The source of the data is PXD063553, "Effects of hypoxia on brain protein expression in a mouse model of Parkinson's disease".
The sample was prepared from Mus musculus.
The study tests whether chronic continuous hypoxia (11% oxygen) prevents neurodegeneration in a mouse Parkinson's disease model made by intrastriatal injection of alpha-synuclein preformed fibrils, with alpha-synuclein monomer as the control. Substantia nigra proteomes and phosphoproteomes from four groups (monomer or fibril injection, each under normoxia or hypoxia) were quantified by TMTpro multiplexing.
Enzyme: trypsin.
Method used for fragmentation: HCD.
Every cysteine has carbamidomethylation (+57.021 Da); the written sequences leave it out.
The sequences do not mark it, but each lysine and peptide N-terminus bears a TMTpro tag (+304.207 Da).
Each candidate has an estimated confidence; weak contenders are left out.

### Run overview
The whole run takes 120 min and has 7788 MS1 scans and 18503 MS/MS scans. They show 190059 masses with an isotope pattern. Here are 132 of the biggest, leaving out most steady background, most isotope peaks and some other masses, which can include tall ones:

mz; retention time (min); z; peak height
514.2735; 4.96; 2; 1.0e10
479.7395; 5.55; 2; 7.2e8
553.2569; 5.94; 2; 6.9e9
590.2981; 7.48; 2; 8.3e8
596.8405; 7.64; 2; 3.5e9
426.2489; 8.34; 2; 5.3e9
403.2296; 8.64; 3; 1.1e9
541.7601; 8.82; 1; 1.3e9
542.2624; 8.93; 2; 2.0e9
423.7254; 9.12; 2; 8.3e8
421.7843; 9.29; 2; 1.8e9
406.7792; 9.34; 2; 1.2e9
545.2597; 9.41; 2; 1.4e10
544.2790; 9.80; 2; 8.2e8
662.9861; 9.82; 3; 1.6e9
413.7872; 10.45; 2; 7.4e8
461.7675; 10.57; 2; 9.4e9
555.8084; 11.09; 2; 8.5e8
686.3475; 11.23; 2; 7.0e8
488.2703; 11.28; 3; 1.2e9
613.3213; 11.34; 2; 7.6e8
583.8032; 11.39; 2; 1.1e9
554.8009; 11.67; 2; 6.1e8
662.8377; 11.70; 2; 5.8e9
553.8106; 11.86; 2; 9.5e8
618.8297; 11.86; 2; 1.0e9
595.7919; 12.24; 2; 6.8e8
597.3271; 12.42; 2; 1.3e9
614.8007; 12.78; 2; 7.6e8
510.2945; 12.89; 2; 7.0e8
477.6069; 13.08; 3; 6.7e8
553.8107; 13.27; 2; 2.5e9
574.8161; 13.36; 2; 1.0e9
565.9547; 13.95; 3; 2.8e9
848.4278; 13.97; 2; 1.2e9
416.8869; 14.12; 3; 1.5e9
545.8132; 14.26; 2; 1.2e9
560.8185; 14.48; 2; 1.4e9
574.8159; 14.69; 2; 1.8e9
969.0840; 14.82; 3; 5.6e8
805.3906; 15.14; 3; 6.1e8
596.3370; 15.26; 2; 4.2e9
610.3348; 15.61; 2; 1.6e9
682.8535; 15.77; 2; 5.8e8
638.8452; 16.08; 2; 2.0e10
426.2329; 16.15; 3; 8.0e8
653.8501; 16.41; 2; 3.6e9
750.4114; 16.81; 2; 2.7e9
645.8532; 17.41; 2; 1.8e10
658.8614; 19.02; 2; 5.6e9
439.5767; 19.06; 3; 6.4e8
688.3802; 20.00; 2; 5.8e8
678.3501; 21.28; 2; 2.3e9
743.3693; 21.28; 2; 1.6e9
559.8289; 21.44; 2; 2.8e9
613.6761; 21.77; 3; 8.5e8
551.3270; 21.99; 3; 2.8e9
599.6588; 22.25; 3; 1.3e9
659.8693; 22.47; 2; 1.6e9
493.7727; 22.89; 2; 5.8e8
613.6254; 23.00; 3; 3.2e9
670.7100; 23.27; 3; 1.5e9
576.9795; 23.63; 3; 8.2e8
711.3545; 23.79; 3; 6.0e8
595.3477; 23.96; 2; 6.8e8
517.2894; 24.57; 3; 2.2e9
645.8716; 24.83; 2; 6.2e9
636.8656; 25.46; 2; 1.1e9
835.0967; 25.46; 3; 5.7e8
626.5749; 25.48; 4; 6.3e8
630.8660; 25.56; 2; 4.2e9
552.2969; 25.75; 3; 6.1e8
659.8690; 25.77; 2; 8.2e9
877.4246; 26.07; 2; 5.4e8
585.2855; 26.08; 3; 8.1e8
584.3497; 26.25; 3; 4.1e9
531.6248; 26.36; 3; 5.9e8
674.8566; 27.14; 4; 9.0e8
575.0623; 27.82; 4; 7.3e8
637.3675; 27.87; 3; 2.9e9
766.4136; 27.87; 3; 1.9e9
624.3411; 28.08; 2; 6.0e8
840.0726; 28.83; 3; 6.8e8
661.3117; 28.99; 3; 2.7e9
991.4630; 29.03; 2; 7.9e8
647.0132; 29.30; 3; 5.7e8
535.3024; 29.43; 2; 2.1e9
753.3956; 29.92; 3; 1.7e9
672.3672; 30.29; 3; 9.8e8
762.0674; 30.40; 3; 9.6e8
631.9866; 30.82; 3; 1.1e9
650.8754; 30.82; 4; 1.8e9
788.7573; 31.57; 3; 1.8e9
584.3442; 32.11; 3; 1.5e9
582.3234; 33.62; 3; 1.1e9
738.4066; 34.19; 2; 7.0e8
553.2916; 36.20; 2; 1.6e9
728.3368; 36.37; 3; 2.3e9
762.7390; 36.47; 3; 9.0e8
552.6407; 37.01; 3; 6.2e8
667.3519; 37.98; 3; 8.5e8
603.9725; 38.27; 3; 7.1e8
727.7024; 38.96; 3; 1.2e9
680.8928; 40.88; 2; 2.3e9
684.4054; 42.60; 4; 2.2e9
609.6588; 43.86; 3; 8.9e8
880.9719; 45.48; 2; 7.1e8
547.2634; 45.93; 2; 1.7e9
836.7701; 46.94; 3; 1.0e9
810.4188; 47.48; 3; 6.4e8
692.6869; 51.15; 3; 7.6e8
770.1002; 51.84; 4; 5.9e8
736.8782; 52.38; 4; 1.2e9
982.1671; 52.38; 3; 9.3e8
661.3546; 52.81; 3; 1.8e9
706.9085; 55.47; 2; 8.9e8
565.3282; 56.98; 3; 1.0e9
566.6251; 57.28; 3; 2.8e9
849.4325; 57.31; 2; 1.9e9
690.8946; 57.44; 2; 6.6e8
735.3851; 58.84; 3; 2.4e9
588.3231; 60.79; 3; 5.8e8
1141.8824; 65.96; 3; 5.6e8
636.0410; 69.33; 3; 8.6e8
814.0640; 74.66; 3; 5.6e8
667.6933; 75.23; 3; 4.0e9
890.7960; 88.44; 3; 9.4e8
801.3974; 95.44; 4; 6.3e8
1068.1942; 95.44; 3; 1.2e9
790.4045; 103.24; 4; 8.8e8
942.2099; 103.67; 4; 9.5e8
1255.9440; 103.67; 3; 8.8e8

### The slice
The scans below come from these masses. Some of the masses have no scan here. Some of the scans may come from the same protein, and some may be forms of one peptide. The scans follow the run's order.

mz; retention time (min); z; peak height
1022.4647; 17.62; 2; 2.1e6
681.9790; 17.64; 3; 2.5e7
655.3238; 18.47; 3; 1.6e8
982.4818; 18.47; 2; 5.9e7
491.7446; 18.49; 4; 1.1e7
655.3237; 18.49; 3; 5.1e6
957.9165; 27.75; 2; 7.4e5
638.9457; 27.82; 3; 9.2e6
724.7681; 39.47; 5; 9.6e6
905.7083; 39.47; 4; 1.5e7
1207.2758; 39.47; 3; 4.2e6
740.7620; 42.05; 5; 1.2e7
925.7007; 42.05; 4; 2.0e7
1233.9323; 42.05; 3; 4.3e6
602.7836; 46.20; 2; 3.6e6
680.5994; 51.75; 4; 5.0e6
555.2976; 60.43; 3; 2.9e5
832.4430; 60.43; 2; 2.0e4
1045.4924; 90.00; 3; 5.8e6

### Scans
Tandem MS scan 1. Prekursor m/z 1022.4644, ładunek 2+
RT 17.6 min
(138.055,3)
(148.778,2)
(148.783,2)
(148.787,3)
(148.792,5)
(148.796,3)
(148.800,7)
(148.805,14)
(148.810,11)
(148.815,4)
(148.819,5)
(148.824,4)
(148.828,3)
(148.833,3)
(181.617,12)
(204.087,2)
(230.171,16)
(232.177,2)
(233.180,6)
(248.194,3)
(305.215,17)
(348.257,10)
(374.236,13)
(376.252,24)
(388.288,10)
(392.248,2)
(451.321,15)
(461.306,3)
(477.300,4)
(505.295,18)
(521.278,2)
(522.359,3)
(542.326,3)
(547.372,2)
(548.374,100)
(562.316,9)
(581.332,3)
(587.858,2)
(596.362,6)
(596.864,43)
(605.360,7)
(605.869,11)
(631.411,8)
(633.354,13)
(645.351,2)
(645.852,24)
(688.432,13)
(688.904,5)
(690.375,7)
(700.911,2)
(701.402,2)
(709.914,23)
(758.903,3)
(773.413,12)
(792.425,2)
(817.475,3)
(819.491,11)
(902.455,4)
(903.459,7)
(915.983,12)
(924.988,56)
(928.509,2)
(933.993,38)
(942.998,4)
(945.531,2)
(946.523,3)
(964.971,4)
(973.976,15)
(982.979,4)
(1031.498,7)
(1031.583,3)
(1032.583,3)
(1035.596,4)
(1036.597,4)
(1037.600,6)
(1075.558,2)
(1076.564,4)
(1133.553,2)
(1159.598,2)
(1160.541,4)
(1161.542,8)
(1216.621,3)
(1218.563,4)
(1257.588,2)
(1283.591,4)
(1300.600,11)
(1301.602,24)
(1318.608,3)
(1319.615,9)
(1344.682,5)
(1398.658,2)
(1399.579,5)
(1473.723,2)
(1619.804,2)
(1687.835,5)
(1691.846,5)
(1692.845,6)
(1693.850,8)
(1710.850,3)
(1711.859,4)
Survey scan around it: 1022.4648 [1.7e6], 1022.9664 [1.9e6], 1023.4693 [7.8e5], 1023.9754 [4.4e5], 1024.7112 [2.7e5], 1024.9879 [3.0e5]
Assignment: AEGAGT[+79.9663]EEEGT[+79.9663]PK 0.99
Protein: Brain acid soluble protein 1 (Basp1, Q91XV3)
Marked peaks: 451.321 -> y1 | 548.374 -> y2 | 376.252 -> b1 | 505.295 -> b2 | 562.316 -> b3 | 633.354 -> b4 | 690.375 -> b5 | 631.411 -> y3-98 | 688.432 -> y4-98 | 817.475 -> y5-98 | 946.523 -> y6-98 | 1075.558 -> y7-98 | 773.413 -> b6-98 | 902.455 -> b7-98 | 1031.498 -> b8-98 | 1160.541 -> b9-98 | 348.257 -> a1 | 477.300 -> a2 | 605.360 -> a4 | 305.215 -> intact tag

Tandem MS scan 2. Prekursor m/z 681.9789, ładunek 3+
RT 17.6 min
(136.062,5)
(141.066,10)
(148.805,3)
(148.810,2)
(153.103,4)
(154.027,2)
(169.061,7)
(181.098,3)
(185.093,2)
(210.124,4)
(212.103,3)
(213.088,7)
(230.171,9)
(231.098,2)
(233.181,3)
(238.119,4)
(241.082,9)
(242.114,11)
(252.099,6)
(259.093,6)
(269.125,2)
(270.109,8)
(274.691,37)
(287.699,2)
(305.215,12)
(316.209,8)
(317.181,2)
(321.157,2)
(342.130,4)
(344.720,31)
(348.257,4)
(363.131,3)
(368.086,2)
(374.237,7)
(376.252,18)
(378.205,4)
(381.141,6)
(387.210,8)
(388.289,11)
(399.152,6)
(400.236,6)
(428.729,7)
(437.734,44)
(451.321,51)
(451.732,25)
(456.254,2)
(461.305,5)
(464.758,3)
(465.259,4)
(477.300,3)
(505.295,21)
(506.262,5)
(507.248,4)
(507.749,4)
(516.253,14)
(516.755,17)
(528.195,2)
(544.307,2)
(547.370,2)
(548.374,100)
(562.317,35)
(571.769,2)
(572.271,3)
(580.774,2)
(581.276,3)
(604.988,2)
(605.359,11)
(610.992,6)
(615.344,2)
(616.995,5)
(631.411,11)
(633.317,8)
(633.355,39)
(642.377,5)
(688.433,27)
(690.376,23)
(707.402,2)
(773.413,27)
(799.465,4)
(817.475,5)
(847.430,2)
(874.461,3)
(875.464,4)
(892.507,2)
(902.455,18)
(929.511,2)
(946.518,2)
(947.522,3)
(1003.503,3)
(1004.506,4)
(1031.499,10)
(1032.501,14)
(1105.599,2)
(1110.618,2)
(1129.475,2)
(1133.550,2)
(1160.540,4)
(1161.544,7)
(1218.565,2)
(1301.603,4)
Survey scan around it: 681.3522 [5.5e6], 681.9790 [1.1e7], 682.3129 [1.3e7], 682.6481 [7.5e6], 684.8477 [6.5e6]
Same neutral mass as scan 1, at another charge and at about the same time. Recurring here: scan 1's b1, b2, b3, b4, b5, y1 and y2.
Assignment: AEGAGT[+79.9663]EEEGT[+79.9663]PK 0.99
Protein: Brain acid soluble protein 1 (Basp1, Q91XV3)
Marked peaks: 451.321 -> y1 | 548.374 -> y2 | 274.691 -> y2^2 | 376.252 -> b1 | 505.295 -> b2 | 562.317 -> b3 | 633.355 -> b4 | 690.376 -> b5 | 1129.475 -> b8 | 631.411 -> y3-98 | 316.209 -> y3-98^2 | 688.433 -> y4-98 | 344.720 -> y4-98^2 | 817.475 -> y5-98 | 946.518 -> y6-98 | 544.307 -> b3-18 | 615.344 -> b4-18 | 773.413 -> b6-98 | 902.455 -> b7-98 | 1031.499 -> b8-98 | 1160.540 -> b9-98 | 348.257 -> a1 | 477.300 -> a2 | 605.359 -> a4 | 231.098 -> internal-EE-28 | 241.082 -> internal-EE-18 | 259.093 -> internal-EE | 368.086 -> internal-GT[+79.9663]E | 305.215 -> intact tag

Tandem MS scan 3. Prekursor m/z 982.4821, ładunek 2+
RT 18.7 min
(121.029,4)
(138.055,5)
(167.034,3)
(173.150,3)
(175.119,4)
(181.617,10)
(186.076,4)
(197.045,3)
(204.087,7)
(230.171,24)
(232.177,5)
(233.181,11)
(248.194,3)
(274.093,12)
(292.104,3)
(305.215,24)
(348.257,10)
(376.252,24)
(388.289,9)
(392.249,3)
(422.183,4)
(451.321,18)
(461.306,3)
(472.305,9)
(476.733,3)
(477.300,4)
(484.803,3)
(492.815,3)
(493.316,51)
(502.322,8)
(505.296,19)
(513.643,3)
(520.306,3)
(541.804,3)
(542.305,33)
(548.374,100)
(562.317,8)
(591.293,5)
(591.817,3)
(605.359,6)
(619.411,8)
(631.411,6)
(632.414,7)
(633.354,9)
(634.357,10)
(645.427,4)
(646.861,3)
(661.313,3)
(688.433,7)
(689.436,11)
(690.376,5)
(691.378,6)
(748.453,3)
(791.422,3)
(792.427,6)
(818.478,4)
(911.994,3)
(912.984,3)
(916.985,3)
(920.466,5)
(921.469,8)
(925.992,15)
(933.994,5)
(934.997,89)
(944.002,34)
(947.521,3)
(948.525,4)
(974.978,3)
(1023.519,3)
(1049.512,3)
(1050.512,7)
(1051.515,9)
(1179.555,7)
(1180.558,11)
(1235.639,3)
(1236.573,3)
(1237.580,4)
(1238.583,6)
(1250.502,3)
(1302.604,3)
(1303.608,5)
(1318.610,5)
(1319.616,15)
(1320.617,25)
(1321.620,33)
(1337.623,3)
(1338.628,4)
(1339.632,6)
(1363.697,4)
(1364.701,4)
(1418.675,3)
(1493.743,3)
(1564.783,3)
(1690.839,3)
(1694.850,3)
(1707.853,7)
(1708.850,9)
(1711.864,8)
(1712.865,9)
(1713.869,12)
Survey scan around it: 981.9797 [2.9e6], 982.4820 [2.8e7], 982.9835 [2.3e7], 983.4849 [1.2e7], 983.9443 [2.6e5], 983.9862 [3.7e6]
Against scan 1, the neutral mass is about 79.96 Da lighter. Shared peaks include scan 1's b1, b2, b3, b4, b5, y1 and y2.
Assignment: AEGAGTEEEGT[+79.9663]PK 0.99
Protein: Brain acid soluble protein 1 (Basp1, Q91XV3)
Marked peaks: 451.321 -> y1 | 548.374 -> y2 | 376.252 -> b1 | 505.296 -> b2 | 562.317 -> b3 | 633.354 -> b4 | 690.376 -> b5 | 791.422 -> b6 | 920.466 -> b7 | 1049.512 -> b8 | 631.411 -> y3-98 | 688.433 -> y4-98 | 1318.610 -> b11-98 | 348.257 -> a1 | 477.300 -> a2 | 605.359 -> a4 | 305.215 -> intact tag

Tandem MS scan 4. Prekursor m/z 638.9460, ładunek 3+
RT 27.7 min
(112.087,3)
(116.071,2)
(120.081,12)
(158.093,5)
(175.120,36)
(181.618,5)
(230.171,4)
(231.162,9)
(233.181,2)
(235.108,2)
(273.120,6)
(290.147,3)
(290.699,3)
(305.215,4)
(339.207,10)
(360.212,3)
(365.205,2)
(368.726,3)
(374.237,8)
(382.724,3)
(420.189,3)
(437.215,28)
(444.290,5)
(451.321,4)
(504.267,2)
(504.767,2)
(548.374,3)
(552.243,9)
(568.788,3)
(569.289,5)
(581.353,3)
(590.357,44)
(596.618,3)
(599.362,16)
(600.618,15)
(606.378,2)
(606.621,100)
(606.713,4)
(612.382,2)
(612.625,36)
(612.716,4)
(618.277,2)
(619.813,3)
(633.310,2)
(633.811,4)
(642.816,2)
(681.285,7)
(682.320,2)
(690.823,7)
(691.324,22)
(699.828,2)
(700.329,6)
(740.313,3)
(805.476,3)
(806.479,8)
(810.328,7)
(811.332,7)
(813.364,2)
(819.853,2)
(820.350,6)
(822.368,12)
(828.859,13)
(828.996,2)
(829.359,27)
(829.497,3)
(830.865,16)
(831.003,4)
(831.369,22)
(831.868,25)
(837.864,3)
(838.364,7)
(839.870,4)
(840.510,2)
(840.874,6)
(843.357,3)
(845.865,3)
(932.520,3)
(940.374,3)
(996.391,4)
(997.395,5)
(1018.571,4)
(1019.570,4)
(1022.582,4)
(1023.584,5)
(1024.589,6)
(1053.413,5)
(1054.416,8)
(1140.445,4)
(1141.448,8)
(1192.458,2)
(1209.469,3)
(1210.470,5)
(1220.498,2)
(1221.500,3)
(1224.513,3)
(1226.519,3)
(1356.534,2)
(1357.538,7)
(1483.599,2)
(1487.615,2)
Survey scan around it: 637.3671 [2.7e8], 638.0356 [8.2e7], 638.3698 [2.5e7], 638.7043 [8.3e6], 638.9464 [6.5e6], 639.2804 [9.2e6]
Assignment: RFS[+79.9663]SGGEEEDFDR 0.98
Protein: Actin-binding LIM protein 3 (Ablim3, Q69ZX8)
Marked peaks: 175.120 -> y1 | 290.147 -> y2 | 437.215 -> y3 | 552.243 -> y4 | 681.285 -> y5 | 810.328 -> y6 | 996.391 -> y8 | 1053.413 -> y9 | 1140.445 -> y10 | 231.162 -> b1^2 | 158.093 -> y1-17 | 273.120 -> y2-17 | 420.189 -> y3-17 | 1209.469 -> y11-98 | 1356.534 -> y12-98 | 339.207 -> b3-98^2 | 382.724 -> b4-98^2 | 504.267 -> b7-98^2 | 568.788 -> b8-98^2 | 633.310 -> b9-98^2 | 690.823 -> b10-98^2 | 112.087 -> immonium R-17 | 120.081 -> immonium F | 305.215 -> intact tag | 504.767 -> b7-98^2 isotope | 811.332 -> y6 isotope

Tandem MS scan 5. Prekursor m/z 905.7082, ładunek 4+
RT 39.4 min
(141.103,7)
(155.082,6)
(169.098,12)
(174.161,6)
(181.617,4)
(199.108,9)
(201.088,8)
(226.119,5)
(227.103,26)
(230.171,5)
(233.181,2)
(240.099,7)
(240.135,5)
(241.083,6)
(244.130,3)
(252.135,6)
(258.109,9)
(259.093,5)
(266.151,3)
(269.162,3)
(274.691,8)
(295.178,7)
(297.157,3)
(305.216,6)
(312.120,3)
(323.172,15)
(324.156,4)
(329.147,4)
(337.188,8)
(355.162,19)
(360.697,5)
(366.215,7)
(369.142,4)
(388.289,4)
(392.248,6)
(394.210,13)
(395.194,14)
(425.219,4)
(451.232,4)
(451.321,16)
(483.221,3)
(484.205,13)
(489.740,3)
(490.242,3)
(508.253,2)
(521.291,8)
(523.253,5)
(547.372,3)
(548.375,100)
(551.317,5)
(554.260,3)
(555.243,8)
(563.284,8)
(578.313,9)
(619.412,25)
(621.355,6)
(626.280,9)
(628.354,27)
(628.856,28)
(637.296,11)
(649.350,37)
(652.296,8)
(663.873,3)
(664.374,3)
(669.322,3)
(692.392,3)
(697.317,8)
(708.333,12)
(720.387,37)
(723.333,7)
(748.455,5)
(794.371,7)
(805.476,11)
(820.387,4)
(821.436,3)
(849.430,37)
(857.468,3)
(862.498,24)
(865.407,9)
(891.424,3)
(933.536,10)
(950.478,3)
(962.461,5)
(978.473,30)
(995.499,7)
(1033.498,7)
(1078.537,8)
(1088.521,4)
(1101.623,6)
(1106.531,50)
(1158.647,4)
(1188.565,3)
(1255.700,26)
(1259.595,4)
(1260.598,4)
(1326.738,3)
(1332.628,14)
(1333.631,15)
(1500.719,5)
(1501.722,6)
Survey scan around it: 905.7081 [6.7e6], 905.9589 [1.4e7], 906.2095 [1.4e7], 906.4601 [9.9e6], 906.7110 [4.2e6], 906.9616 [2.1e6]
Assignment: SEGAAEEQPEPAPAPEQEAAAPGPAAGGEAPK 0.99
Protein: Brain acid soluble protein 1 (Basp1, Q91XV3)
Marked peaks: 451.321 -> y1 | 548.375 -> y2 | 274.691 -> y2^2 | 619.412 -> y3 | 748.455 -> y4 | 805.476 -> y5 | 862.498 -> y6 | 933.536 -> y7 | 1101.623 -> y9 | 551.317 -> y9^2 | 1158.647 -> y10 | 1255.700 -> y11 | 628.354 -> y11^2 | 1326.738 -> y12 | 663.873 -> y12^2 | 392.248 -> b1 | 521.291 -> b2 | 578.313 -> b3 | 649.350 -> b4 | 720.387 -> b5 | 849.430 -> b6 | 978.473 -> b7 | 1106.531 -> b8 | 1332.628 -> b10 | 1500.719 -> b12 | 366.215 -> y4-17^2 | 1088.521 -> b8-18 | 621.355 -> a4 | 692.392 -> a5 | 821.436 -> a6 | 950.478 -> a7 | 1078.537 -> a8 | 141.103 -> internal-PA-28 | 155.082 -> internal-PG | 169.098 -> internal-PA | 199.108 -> internal-PE-28 | 201.088 -> internal-AE | 226.119 -> internal-QP | 227.103 -> internal-PE | 240.099 -> internal-EQ-18 | 240.135 -> internal-APA | 241.083 -> internal-EE-18 | 252.135 -> internal-PGP | 258.109 -> internal-EQ | 259.093 -> internal-EE | 266.151 -> internal-PAP | 297.157 -> internal-AAPG | 323.172 -> internal-APGP | 324.156 -> internal-PEP | 329.147 -> internal-QEA | 337.188 -> internal-PAPA | 355.162 -> internal-EQP | 394.210 -> internal-PGPAA | 395.194 -> internal-PEPA | 451.232 -> internal-PGPAAG | 483.221 -> internal-PAAGGE | 484.205 -> internal-EEQP | 523.253 -> internal-PAPEQ | 555.243 -> internal-PEQEA | 563.284 -> internal-PEPAPA | 626.280 -> internal-PEQEAA | 652.296 -> internal-PAPEQE | 305.216 -> intact tag | 628.856 -> y11^2 isotope | 664.374 -> y12^2 isotope | 1333.631 -> b10 isotope | 1501.722 -> b12 isotope

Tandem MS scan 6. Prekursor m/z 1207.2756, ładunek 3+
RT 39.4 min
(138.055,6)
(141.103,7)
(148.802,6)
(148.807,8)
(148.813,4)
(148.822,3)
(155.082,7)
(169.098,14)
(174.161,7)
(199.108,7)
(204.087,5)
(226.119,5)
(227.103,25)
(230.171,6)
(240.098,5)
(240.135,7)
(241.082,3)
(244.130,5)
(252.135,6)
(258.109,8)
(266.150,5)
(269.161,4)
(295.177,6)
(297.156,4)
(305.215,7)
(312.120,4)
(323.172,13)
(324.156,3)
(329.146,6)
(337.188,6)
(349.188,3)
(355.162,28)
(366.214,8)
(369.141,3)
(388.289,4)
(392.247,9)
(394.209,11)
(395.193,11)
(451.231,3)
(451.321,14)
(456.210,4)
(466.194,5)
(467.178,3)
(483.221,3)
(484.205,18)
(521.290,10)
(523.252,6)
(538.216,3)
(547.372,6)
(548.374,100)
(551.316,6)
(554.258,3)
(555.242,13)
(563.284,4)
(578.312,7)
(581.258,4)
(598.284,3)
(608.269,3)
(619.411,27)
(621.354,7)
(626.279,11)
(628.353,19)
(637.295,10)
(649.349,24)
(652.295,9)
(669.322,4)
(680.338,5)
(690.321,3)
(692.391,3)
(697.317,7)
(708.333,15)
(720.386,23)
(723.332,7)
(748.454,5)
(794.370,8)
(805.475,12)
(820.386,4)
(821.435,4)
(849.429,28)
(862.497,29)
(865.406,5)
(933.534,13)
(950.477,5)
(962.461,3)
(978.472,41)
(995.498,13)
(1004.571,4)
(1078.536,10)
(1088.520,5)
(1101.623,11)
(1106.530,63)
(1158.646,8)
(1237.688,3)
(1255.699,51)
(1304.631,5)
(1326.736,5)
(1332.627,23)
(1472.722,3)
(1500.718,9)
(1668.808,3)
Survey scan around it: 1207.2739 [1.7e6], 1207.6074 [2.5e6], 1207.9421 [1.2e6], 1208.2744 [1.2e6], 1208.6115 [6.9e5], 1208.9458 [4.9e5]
The same neutral mass as scan 5, at another charge and at about the same time. Recurring here: that scan's y6, y7, y9, y9^2, y10, y11, y11^2 and y12.
Assignment: SEGAAEEQPEPAPAPEQEAAAPGPAAGGEAPK 0.99
Protein: Brain acid soluble protein 1 (Basp1, Q91XV3)
Marked peaks: 451.321 -> y1 | 548.374 -> y2 | 619.411 -> y3 | 748.454 -> y4 | 805.475 -> y5 | 862.497 -> y6 | 933.534 -> y7 | 1004.571 -> y8 | 1101.623 -> y9 | 551.316 -> y9^2 | 1158.646 -> y10 | 1255.699 -> y11 | 628.353 -> y11^2 | 1326.736 -> y12 | 392.247 -> b1 | 521.290 -> b2 | 578.312 -> b3 | 649.349 -> b4 | 720.386 -> b5 | 849.429 -> b6 | 978.472 -> b7 | 1106.530 -> b8 | 1332.627 -> b10 | 1500.718 -> b12 | 1668.808 -> b14 | 366.214 -> y4-17^2 | 1237.688 -> y11-18 | 1088.520 -> b8-18 | 621.354 -> a4 | 692.391 -> a5 | 821.435 -> a6 | 950.477 -> a7 | 1078.536 -> a8 | 1304.631 -> a10 | 1472.722 -> a12 | 141.103 -> internal-PA-28 | 155.082 -> internal-PG | 169.098 -> internal-PA | 199.108 -> internal-PE-28 | 226.119 -> internal-QP | 227.103 -> internal-PE | 240.098 -> internal-EQ-18 | 240.135 -> internal-APA | 252.135 -> internal-PGP | 258.109 -> internal-EQ | 266.150 -> internal-PAP | 297.156 -> internal-AAPG | 323.172 -> internal-APGP | 324.156 -> internal-PEP | 329.146 -> internal-QEA | 337.188 -> internal-PAPA | 355.162 -> internal-EQP | 394.209 -> internal-PGPAA | 395.193 -> internal-PEPA | 451.231 -> internal-PGPAAG | 483.221 -> internal-PAAGGE | 484.205 -> internal-EEQP | 523.252 -> internal-PAPEQ | 555.242 -> internal-PEQEA | 563.284 -> internal-PEPAPA | 626.279 -> internal-PEQEAA | 652.295 -> internal-PAPEQE | 305.215 -> intact tag

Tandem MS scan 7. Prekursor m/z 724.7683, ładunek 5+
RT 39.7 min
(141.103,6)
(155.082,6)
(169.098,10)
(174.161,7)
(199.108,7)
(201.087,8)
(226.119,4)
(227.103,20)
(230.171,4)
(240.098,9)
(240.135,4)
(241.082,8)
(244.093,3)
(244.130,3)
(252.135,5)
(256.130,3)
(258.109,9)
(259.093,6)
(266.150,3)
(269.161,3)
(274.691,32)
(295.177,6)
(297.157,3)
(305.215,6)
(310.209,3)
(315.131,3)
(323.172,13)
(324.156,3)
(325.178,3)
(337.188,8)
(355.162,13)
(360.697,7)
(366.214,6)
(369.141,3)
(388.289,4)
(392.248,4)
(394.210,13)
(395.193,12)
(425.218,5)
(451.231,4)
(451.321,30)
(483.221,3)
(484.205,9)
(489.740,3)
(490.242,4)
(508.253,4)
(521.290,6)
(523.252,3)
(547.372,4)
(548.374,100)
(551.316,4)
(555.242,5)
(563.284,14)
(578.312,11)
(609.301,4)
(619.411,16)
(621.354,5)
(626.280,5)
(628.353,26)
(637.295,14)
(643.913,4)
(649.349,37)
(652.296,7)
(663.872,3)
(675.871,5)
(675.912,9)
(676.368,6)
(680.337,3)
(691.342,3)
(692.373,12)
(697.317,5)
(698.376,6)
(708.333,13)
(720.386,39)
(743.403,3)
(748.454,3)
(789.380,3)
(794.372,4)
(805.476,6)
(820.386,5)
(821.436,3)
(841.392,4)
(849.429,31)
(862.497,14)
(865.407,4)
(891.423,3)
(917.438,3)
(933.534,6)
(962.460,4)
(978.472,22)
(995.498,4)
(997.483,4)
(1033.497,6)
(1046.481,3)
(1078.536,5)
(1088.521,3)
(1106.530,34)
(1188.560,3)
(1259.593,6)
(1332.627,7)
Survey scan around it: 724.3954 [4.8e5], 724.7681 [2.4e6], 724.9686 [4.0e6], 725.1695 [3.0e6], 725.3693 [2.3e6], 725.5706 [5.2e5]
Same neutral mass as scan 6, at another charge and at about the same time. Recurring here: scan 6's y2, y3, y4, y5, y6, y7, y9^2 and y11^2.
Assignment: SEGAAEEQPEPAPAPEQEAAAPGPAAGGEAPK 0.99
Protein: Brain acid soluble protein 1 (Basp1, Q91XV3)
Marked peaks: 451.321 -> y1 | 548.374 -> y2 | 274.691 -> y2^2 | 619.411 -> y3 | 310.209 -> y3^2 | 748.454 -> y4 | 805.476 -> y5 | 862.497 -> y6 | 933.534 -> y7 | 551.316 -> y9^2 | 628.353 -> y11^2 | 663.872 -> y12^2 | 392.248 -> b1 | 521.290 -> b2 | 578.312 -> b3 | 649.349 -> b4 | 720.386 -> b5 | 849.429 -> b6 | 978.472 -> b7 | 1106.530 -> b8 | 1332.627 -> b10 | 366.214 -> y4-17^2 | 1088.521 -> b8-18 | 621.354 -> a4 | 821.436 -> a6 | 1078.536 -> a8 | 141.103 -> internal-PA-28 | 155.082 -> internal-PG | 169.098 -> internal-PA | 199.108 -> internal-PE-28 | 201.087 -> internal-AE | 226.119 -> internal-QP | 227.103 -> internal-PE | 240.098 -> internal-EQ-18 | 240.135 -> internal-APA | 241.082 -> internal-EE-18 | 244.093 -> internal-GGE | 252.135 -> internal-PGP | 258.109 -> internal-EQ | 259.093 -> internal-EE | 266.150 -> internal-PAP | 297.157 -> internal-AAPG | 315.131 -> internal-AGGE | 323.172 -> internal-APGP | 324.156 -> internal-PEP | 337.188 -> internal-PAPA | 355.162 -> internal-EQP | 394.210 -> internal-PGPAA | 395.193 -> internal-PEPA | 451.231 -> internal-PGPAAG | 483.221 -> internal-PAAGGE | 484.205 -> internal-EEQP | 523.252 -> internal-PAPEQ | 555.242 -> internal-PEQEA | 563.284 -> internal-PEPAPA | 626.280 -> internal-PEQEAA | 652.296 -> internal-PAPEQE | 305.215 -> intact tag

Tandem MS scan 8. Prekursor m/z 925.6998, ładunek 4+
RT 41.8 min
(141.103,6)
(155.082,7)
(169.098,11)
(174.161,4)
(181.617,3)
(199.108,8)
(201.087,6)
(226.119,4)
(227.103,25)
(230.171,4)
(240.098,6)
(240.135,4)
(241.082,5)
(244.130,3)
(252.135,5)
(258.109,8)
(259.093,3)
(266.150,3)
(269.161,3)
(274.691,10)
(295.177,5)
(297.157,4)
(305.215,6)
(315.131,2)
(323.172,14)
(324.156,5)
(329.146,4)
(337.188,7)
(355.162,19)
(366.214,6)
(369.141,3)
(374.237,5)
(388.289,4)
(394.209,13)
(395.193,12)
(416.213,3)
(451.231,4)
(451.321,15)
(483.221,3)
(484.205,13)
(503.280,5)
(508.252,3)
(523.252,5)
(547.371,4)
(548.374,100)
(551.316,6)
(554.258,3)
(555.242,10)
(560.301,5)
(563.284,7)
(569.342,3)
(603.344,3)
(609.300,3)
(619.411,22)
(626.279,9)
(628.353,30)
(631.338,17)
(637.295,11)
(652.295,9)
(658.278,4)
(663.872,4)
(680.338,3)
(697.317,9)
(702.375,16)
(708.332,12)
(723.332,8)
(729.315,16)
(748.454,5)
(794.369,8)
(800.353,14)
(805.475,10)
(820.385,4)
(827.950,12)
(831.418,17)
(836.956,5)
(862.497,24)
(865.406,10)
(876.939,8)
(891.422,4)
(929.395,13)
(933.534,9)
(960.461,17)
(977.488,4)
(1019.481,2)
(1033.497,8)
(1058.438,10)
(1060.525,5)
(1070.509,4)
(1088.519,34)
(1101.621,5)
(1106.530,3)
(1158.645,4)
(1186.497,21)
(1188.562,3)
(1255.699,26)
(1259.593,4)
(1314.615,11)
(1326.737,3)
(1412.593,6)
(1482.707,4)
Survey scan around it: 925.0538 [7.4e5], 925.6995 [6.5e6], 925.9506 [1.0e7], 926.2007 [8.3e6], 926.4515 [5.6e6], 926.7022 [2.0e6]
Compared with scan 7, this peptide measures about 79.96 Da heavier. Recurring here: scan 7's y3, y4, y5, y6, y7, y9^2, y11^2 and y12^2. Shifted by that mass: scan 7's b3 to 658.278, b4 to 729.315, b5 to 800.353, b6 to 929.395, b7 to 1058.438.
Assignment: S[+79.9663]EGAAEEQPEPAPAPEQEAAAPGPAAGGEAPK 0.99
Protein: Brain acid soluble protein 1 (Basp1, Q91XV3)
Marked peaks: 451.321 -> y1 | 548.374 -> y2 | 274.691 -> y2^2 | 619.411 -> y3 | 748.454 -> y4 | 805.475 -> y5 | 862.497 -> y6 | 933.534 -> y7 | 1101.621 -> y9 | 551.316 -> y9^2 | 1158.645 -> y10 | 1255.699 -> y11 | 628.353 -> y11^2 | 1326.737 -> y12 | 663.872 -> y12^2 | 658.278 -> b3 | 729.315 -> b4 | 800.353 -> b5 | 929.395 -> b6 | 1058.438 -> b7 | 1186.497 -> b8 | 1412.593 -> b10 | 366.214 -> y4-17^2 | 503.280 -> b2-98 | 560.301 -> b3-98 | 631.338 -> b4-98 | 702.375 -> b5-98 | 831.418 -> b6-98 | 960.461 -> b7-98 | 1088.519 -> b8-98 | 1314.615 -> b10-98 | 1482.707 -> b12-98 | 141.103 -> internal-PA-28 | 155.082 -> internal-PG | 169.098 -> internal-PA | 199.108 -> internal-PE-28 | 201.087 -> internal-AE | 226.119 -> internal-QP | 227.103 -> internal-PE | 240.098 -> internal-EQ-18 | 240.135 -> internal-APA | 241.082 -> internal-EE-18 | 252.135 -> internal-PGP | 258.109 -> internal-EQ | 259.093 -> internal-EE | 266.150 -> internal-PAP | 297.157 -> internal-AAPG | 315.131 -> internal-AGGE | 323.172 -> internal-APGP | 324.156 -> internal-PEP | 329.146 -> internal-QEA | 337.188 -> internal-PAPA | 355.162 -> internal-EQP | 394.209 -> internal-PGPAA | 395.193 -> internal-PEPA | 451.231 -> internal-PGPAAG | 483.221 -> internal-PAAGGE | 484.205 -> internal-EEQP | 523.252 -> internal-PAPEQ | 555.242 -> internal-PEQEA | 563.284 -> internal-PEPAPA | 626.279 -> internal-PEQEAA | 652.295 -> internal-PAPEQE | 305.215 -> intact tag

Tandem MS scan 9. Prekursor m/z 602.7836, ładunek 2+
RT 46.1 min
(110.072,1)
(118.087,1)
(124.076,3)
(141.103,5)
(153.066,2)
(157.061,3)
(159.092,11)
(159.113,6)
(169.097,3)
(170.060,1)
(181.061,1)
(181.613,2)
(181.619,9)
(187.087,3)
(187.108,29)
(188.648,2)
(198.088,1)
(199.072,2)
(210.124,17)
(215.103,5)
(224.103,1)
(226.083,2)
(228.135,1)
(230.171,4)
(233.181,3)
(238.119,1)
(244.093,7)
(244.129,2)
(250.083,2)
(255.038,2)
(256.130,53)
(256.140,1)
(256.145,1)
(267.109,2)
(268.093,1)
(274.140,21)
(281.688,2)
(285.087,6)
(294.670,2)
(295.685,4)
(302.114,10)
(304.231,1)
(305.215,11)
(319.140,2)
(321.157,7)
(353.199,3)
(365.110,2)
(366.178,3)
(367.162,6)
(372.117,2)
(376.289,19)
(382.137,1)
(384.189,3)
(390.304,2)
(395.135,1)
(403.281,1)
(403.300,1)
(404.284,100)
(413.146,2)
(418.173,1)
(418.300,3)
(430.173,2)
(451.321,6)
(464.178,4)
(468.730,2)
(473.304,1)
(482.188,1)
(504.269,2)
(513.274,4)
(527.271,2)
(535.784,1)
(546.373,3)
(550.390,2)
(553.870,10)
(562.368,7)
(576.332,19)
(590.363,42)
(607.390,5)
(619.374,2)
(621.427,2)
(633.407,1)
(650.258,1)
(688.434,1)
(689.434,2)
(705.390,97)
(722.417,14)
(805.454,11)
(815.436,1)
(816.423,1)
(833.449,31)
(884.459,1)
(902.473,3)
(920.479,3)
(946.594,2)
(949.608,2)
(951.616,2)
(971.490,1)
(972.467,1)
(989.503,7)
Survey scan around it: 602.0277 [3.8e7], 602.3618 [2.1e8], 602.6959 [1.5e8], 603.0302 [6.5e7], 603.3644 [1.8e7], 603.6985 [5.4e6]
Assignment: VWDQSS[+79.9663]V 0.99
Protein: Citron Rho-interacting kinase (Cit, P49025)
Marked peaks: 118.087 -> y1 | 285.087 -> y2 | 372.117 -> y3 | 404.284 -> b1 | 590.363 -> b2 | 705.390 -> b3 | 833.449 -> b4 | 920.479 -> b5 | 187.108 -> y2-98 | 274.140 -> y3-98 | 815.436 -> b4-18 | 816.423 -> b4-17 | 902.473 -> b5-18 | 989.503 -> b6-98 | 376.289 -> a1 | 562.368 -> a2 | 805.454 -> a4 | 244.093 -> internal-DQ | 255.038 -> internal-SS[+79.9663] | 302.114 -> internal-WD | 430.173 -> internal-WDQ | 159.092 -> immonium W | 305.215 -> intact tag

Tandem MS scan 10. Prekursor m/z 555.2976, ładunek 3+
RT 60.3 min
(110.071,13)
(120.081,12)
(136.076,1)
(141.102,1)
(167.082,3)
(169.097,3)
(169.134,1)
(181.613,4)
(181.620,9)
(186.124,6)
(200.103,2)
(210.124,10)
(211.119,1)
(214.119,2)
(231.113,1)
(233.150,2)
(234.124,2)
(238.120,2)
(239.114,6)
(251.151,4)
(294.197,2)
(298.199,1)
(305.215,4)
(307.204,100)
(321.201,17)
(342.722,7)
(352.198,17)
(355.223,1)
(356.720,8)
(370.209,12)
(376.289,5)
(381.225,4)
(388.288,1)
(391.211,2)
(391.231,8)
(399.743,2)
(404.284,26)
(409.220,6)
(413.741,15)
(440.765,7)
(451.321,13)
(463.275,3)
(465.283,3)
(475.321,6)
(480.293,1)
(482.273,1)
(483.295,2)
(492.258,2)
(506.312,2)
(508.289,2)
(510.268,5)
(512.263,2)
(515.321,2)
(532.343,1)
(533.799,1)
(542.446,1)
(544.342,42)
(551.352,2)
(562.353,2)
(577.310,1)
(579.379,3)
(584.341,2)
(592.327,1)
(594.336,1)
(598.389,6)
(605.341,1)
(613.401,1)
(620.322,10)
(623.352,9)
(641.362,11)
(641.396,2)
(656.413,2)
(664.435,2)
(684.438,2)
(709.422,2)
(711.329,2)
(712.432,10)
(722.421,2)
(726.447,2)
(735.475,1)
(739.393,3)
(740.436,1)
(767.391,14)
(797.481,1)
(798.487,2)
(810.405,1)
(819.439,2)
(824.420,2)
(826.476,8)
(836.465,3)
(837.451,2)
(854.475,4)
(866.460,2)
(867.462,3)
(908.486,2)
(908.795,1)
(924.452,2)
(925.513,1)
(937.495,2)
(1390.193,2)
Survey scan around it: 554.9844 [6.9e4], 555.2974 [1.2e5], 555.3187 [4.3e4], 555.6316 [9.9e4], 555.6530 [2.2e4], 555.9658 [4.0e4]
Assignment: VAS[+79.9663]PANVGTLHTL 0.99
Protein: Guanine nucleotide exchange protein SMCR8 (Smcr8, Q3UMB5)
Marked peaks: 233.150 -> y2 | 370.209 -> y3 | 483.295 -> y4 | 584.341 -> y5 | 641.362 -> y6 | 740.436 -> y7 | 854.475 -> y8 | 925.513 -> y9 | 404.284 -> b1 | 475.321 -> b2 | 810.405 -> b5 | 924.452 -> b6 | 352.198 -> y3-18 | 465.283 -> y4-18 | 623.352 -> y6-18 | 722.421 -> y7-18 | 836.465 -> y8-18 | 837.451 -> y8-17 | 908.486 -> y9-17 | 544.342 -> b3-98 | 641.396 -> b4-98 | 712.432 -> b5-98 | 826.476 -> b6-98 | 376.289 -> a1 | 409.220 -> internal-GTLH | 110.071 -> immonium H | 305.215 -> intact tag

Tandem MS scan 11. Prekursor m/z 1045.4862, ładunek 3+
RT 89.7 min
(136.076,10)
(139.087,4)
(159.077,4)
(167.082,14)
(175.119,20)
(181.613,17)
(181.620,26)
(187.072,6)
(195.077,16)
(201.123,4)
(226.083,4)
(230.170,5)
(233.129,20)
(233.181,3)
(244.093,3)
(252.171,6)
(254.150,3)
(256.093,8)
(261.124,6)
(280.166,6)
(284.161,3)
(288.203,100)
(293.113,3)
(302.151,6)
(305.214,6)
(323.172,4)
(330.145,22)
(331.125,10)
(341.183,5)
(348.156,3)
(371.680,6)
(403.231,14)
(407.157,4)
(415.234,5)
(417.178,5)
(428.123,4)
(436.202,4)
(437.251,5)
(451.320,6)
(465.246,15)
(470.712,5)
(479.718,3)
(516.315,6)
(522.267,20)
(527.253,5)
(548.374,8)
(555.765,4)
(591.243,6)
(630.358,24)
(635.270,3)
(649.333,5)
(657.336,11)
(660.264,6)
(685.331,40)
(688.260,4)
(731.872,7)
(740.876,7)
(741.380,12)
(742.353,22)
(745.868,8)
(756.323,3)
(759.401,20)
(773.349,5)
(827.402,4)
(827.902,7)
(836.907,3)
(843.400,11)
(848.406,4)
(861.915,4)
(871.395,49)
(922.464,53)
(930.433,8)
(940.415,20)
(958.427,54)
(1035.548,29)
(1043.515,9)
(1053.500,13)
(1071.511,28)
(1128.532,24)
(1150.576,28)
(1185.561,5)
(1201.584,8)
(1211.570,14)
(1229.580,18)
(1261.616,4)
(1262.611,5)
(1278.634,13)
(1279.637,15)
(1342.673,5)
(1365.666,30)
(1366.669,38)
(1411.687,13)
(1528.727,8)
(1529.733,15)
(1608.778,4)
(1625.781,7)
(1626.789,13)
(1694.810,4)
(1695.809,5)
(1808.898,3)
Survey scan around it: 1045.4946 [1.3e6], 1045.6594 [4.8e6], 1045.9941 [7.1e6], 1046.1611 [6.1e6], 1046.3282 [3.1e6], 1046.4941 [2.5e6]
Assignment: CGYGESLGTLS[+79.9663]PYSQDIYENLDLR 0.99
Protein: Actin-binding LIM protein 3 (Ablim3, Q69ZX8)
Marked peaks: 175.119 -> y1 | 288.203 -> y2 | 403.231 -> y3 | 516.315 -> y4 | 630.358 -> y5 | 759.401 -> y6 | 922.464 -> y7 | 1035.548 -> y8 | 1150.576 -> y9 | 1278.634 -> y10 | 1365.666 -> y11 | 1528.727 -> y12 | 1625.781 -> y13 | 465.246 -> b1 | 522.267 -> b2 | 685.331 -> b3 | 742.353 -> b4 | 871.395 -> b5 | 958.427 -> b6 | 1071.511 -> b7 | 1128.532 -> b8 | 1229.580 -> b9 | 1342.673 -> b10 | 1261.616 -> y10-17 | 1694.810 -> y14-98 | 940.415 -> b6-18 | 1053.500 -> b7-18 | 1211.570 -> b9-18 | 1411.687 -> b11-98 | 437.251 -> a1 | 657.336 -> a3 | 843.400 -> a5 | 930.433 -> a6 | 1043.515 -> a7 | 1201.584 -> a9 | 159.077 -> internal-GT | 187.072 -> internal-GE | 201.123 -> internal-SL | 233.129 -> internal-PY-28 | 244.093 -> internal-QD | 261.124 -> internal-PY | 293.113 -> internal-YE | 330.145 -> internal-PYS-18 | 331.125 -> internal-SQD | 348.156 -> internal-PYS | 407.157 -> internal-YEN | 428.123 -> internal-S[+79.9663]PY | 591.243 -> internal-PYSQD | 136.076 -> immonium Y | 305.214 -> intact tag | 1262.611 -> y10-17 isotope | 1279.637 -> y10 isotope | 1366.669 -> y11 isotope | 1529.733 -> y12 isotope | 1626.789 -> y13 isotope | 1695.809 -> y14-98 isotope

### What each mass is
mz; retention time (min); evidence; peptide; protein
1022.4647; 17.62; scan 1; AEGAGT[+79.9663]EEEGT[+79.9663]PK; Basp1
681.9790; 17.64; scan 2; AEGAGT[+79.9663]EEEGT[+79.9663]PK; Basp1
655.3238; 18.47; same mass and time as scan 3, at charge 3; AEGAGTEEEGT[+79.9663]PK; Basp1
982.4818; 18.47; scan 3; AEGAGTEEEGT[+79.9663]PK; Basp1
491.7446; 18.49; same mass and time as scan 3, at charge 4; AEGAGTEEEGT[+79.9663]PK; Basp1
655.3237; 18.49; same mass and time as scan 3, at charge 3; AEGAGTEEEGT[+79.9663]PK; Basp1
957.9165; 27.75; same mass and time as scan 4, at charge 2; RFS[+79.9663]SGGEEEDFDR; Ablim3
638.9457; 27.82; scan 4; RFS[+79.9663]SGGEEEDFDR; Ablim3
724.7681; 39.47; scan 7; SEGAAEEQPEPAPAPEQEAAAPGPAAGGEAPK; Basp1
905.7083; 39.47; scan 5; SEGAAEEQPEPAPAPEQEAAAPGPAAGGEAPK; Basp1
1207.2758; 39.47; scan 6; SEGAAEEQPEPAPAPEQEAAAPGPAAGGEAPK; Basp1
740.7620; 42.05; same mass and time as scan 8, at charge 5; S[+79.9663]EGAAEEQPEPAPAPEQEAAAPGPAAGGEAPK; Basp1
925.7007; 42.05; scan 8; S[+79.9663]EGAAEEQPEPAPAPEQEAAAPGPAAGGEAPK; Basp1
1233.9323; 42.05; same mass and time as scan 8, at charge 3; S[+79.9663]EGAAEEQPEPAPAPEQEAAAPGPAAGGEAPK; Basp1
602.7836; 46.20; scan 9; VWDQSS[+79.9663]V; Cit
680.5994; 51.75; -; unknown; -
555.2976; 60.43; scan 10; VAS[+79.9663]PANVGTLHTL; Smcr8
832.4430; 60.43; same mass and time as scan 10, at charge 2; VAS[+79.9663]PANVGTLHTL; Smcr8
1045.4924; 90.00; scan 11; CGYGESLGTLS[+79.9663]PYSQDIYENLDLR; Ablim3

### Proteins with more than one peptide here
- Scans 1, 2, 3, 5, 6, 7 and 8: 2 peptides of Brain acid soluble protein 1 (Basp1, Q91XV3). These scans cover residues 26-38 and 92-123 of its 226 residues.
- Scans 4 and 11: 2 peptides of Actin-binding LIM protein 3 (Ablim3, Q69ZX8). These scans cover residues 344-367 and 500-512 of its 682 residues.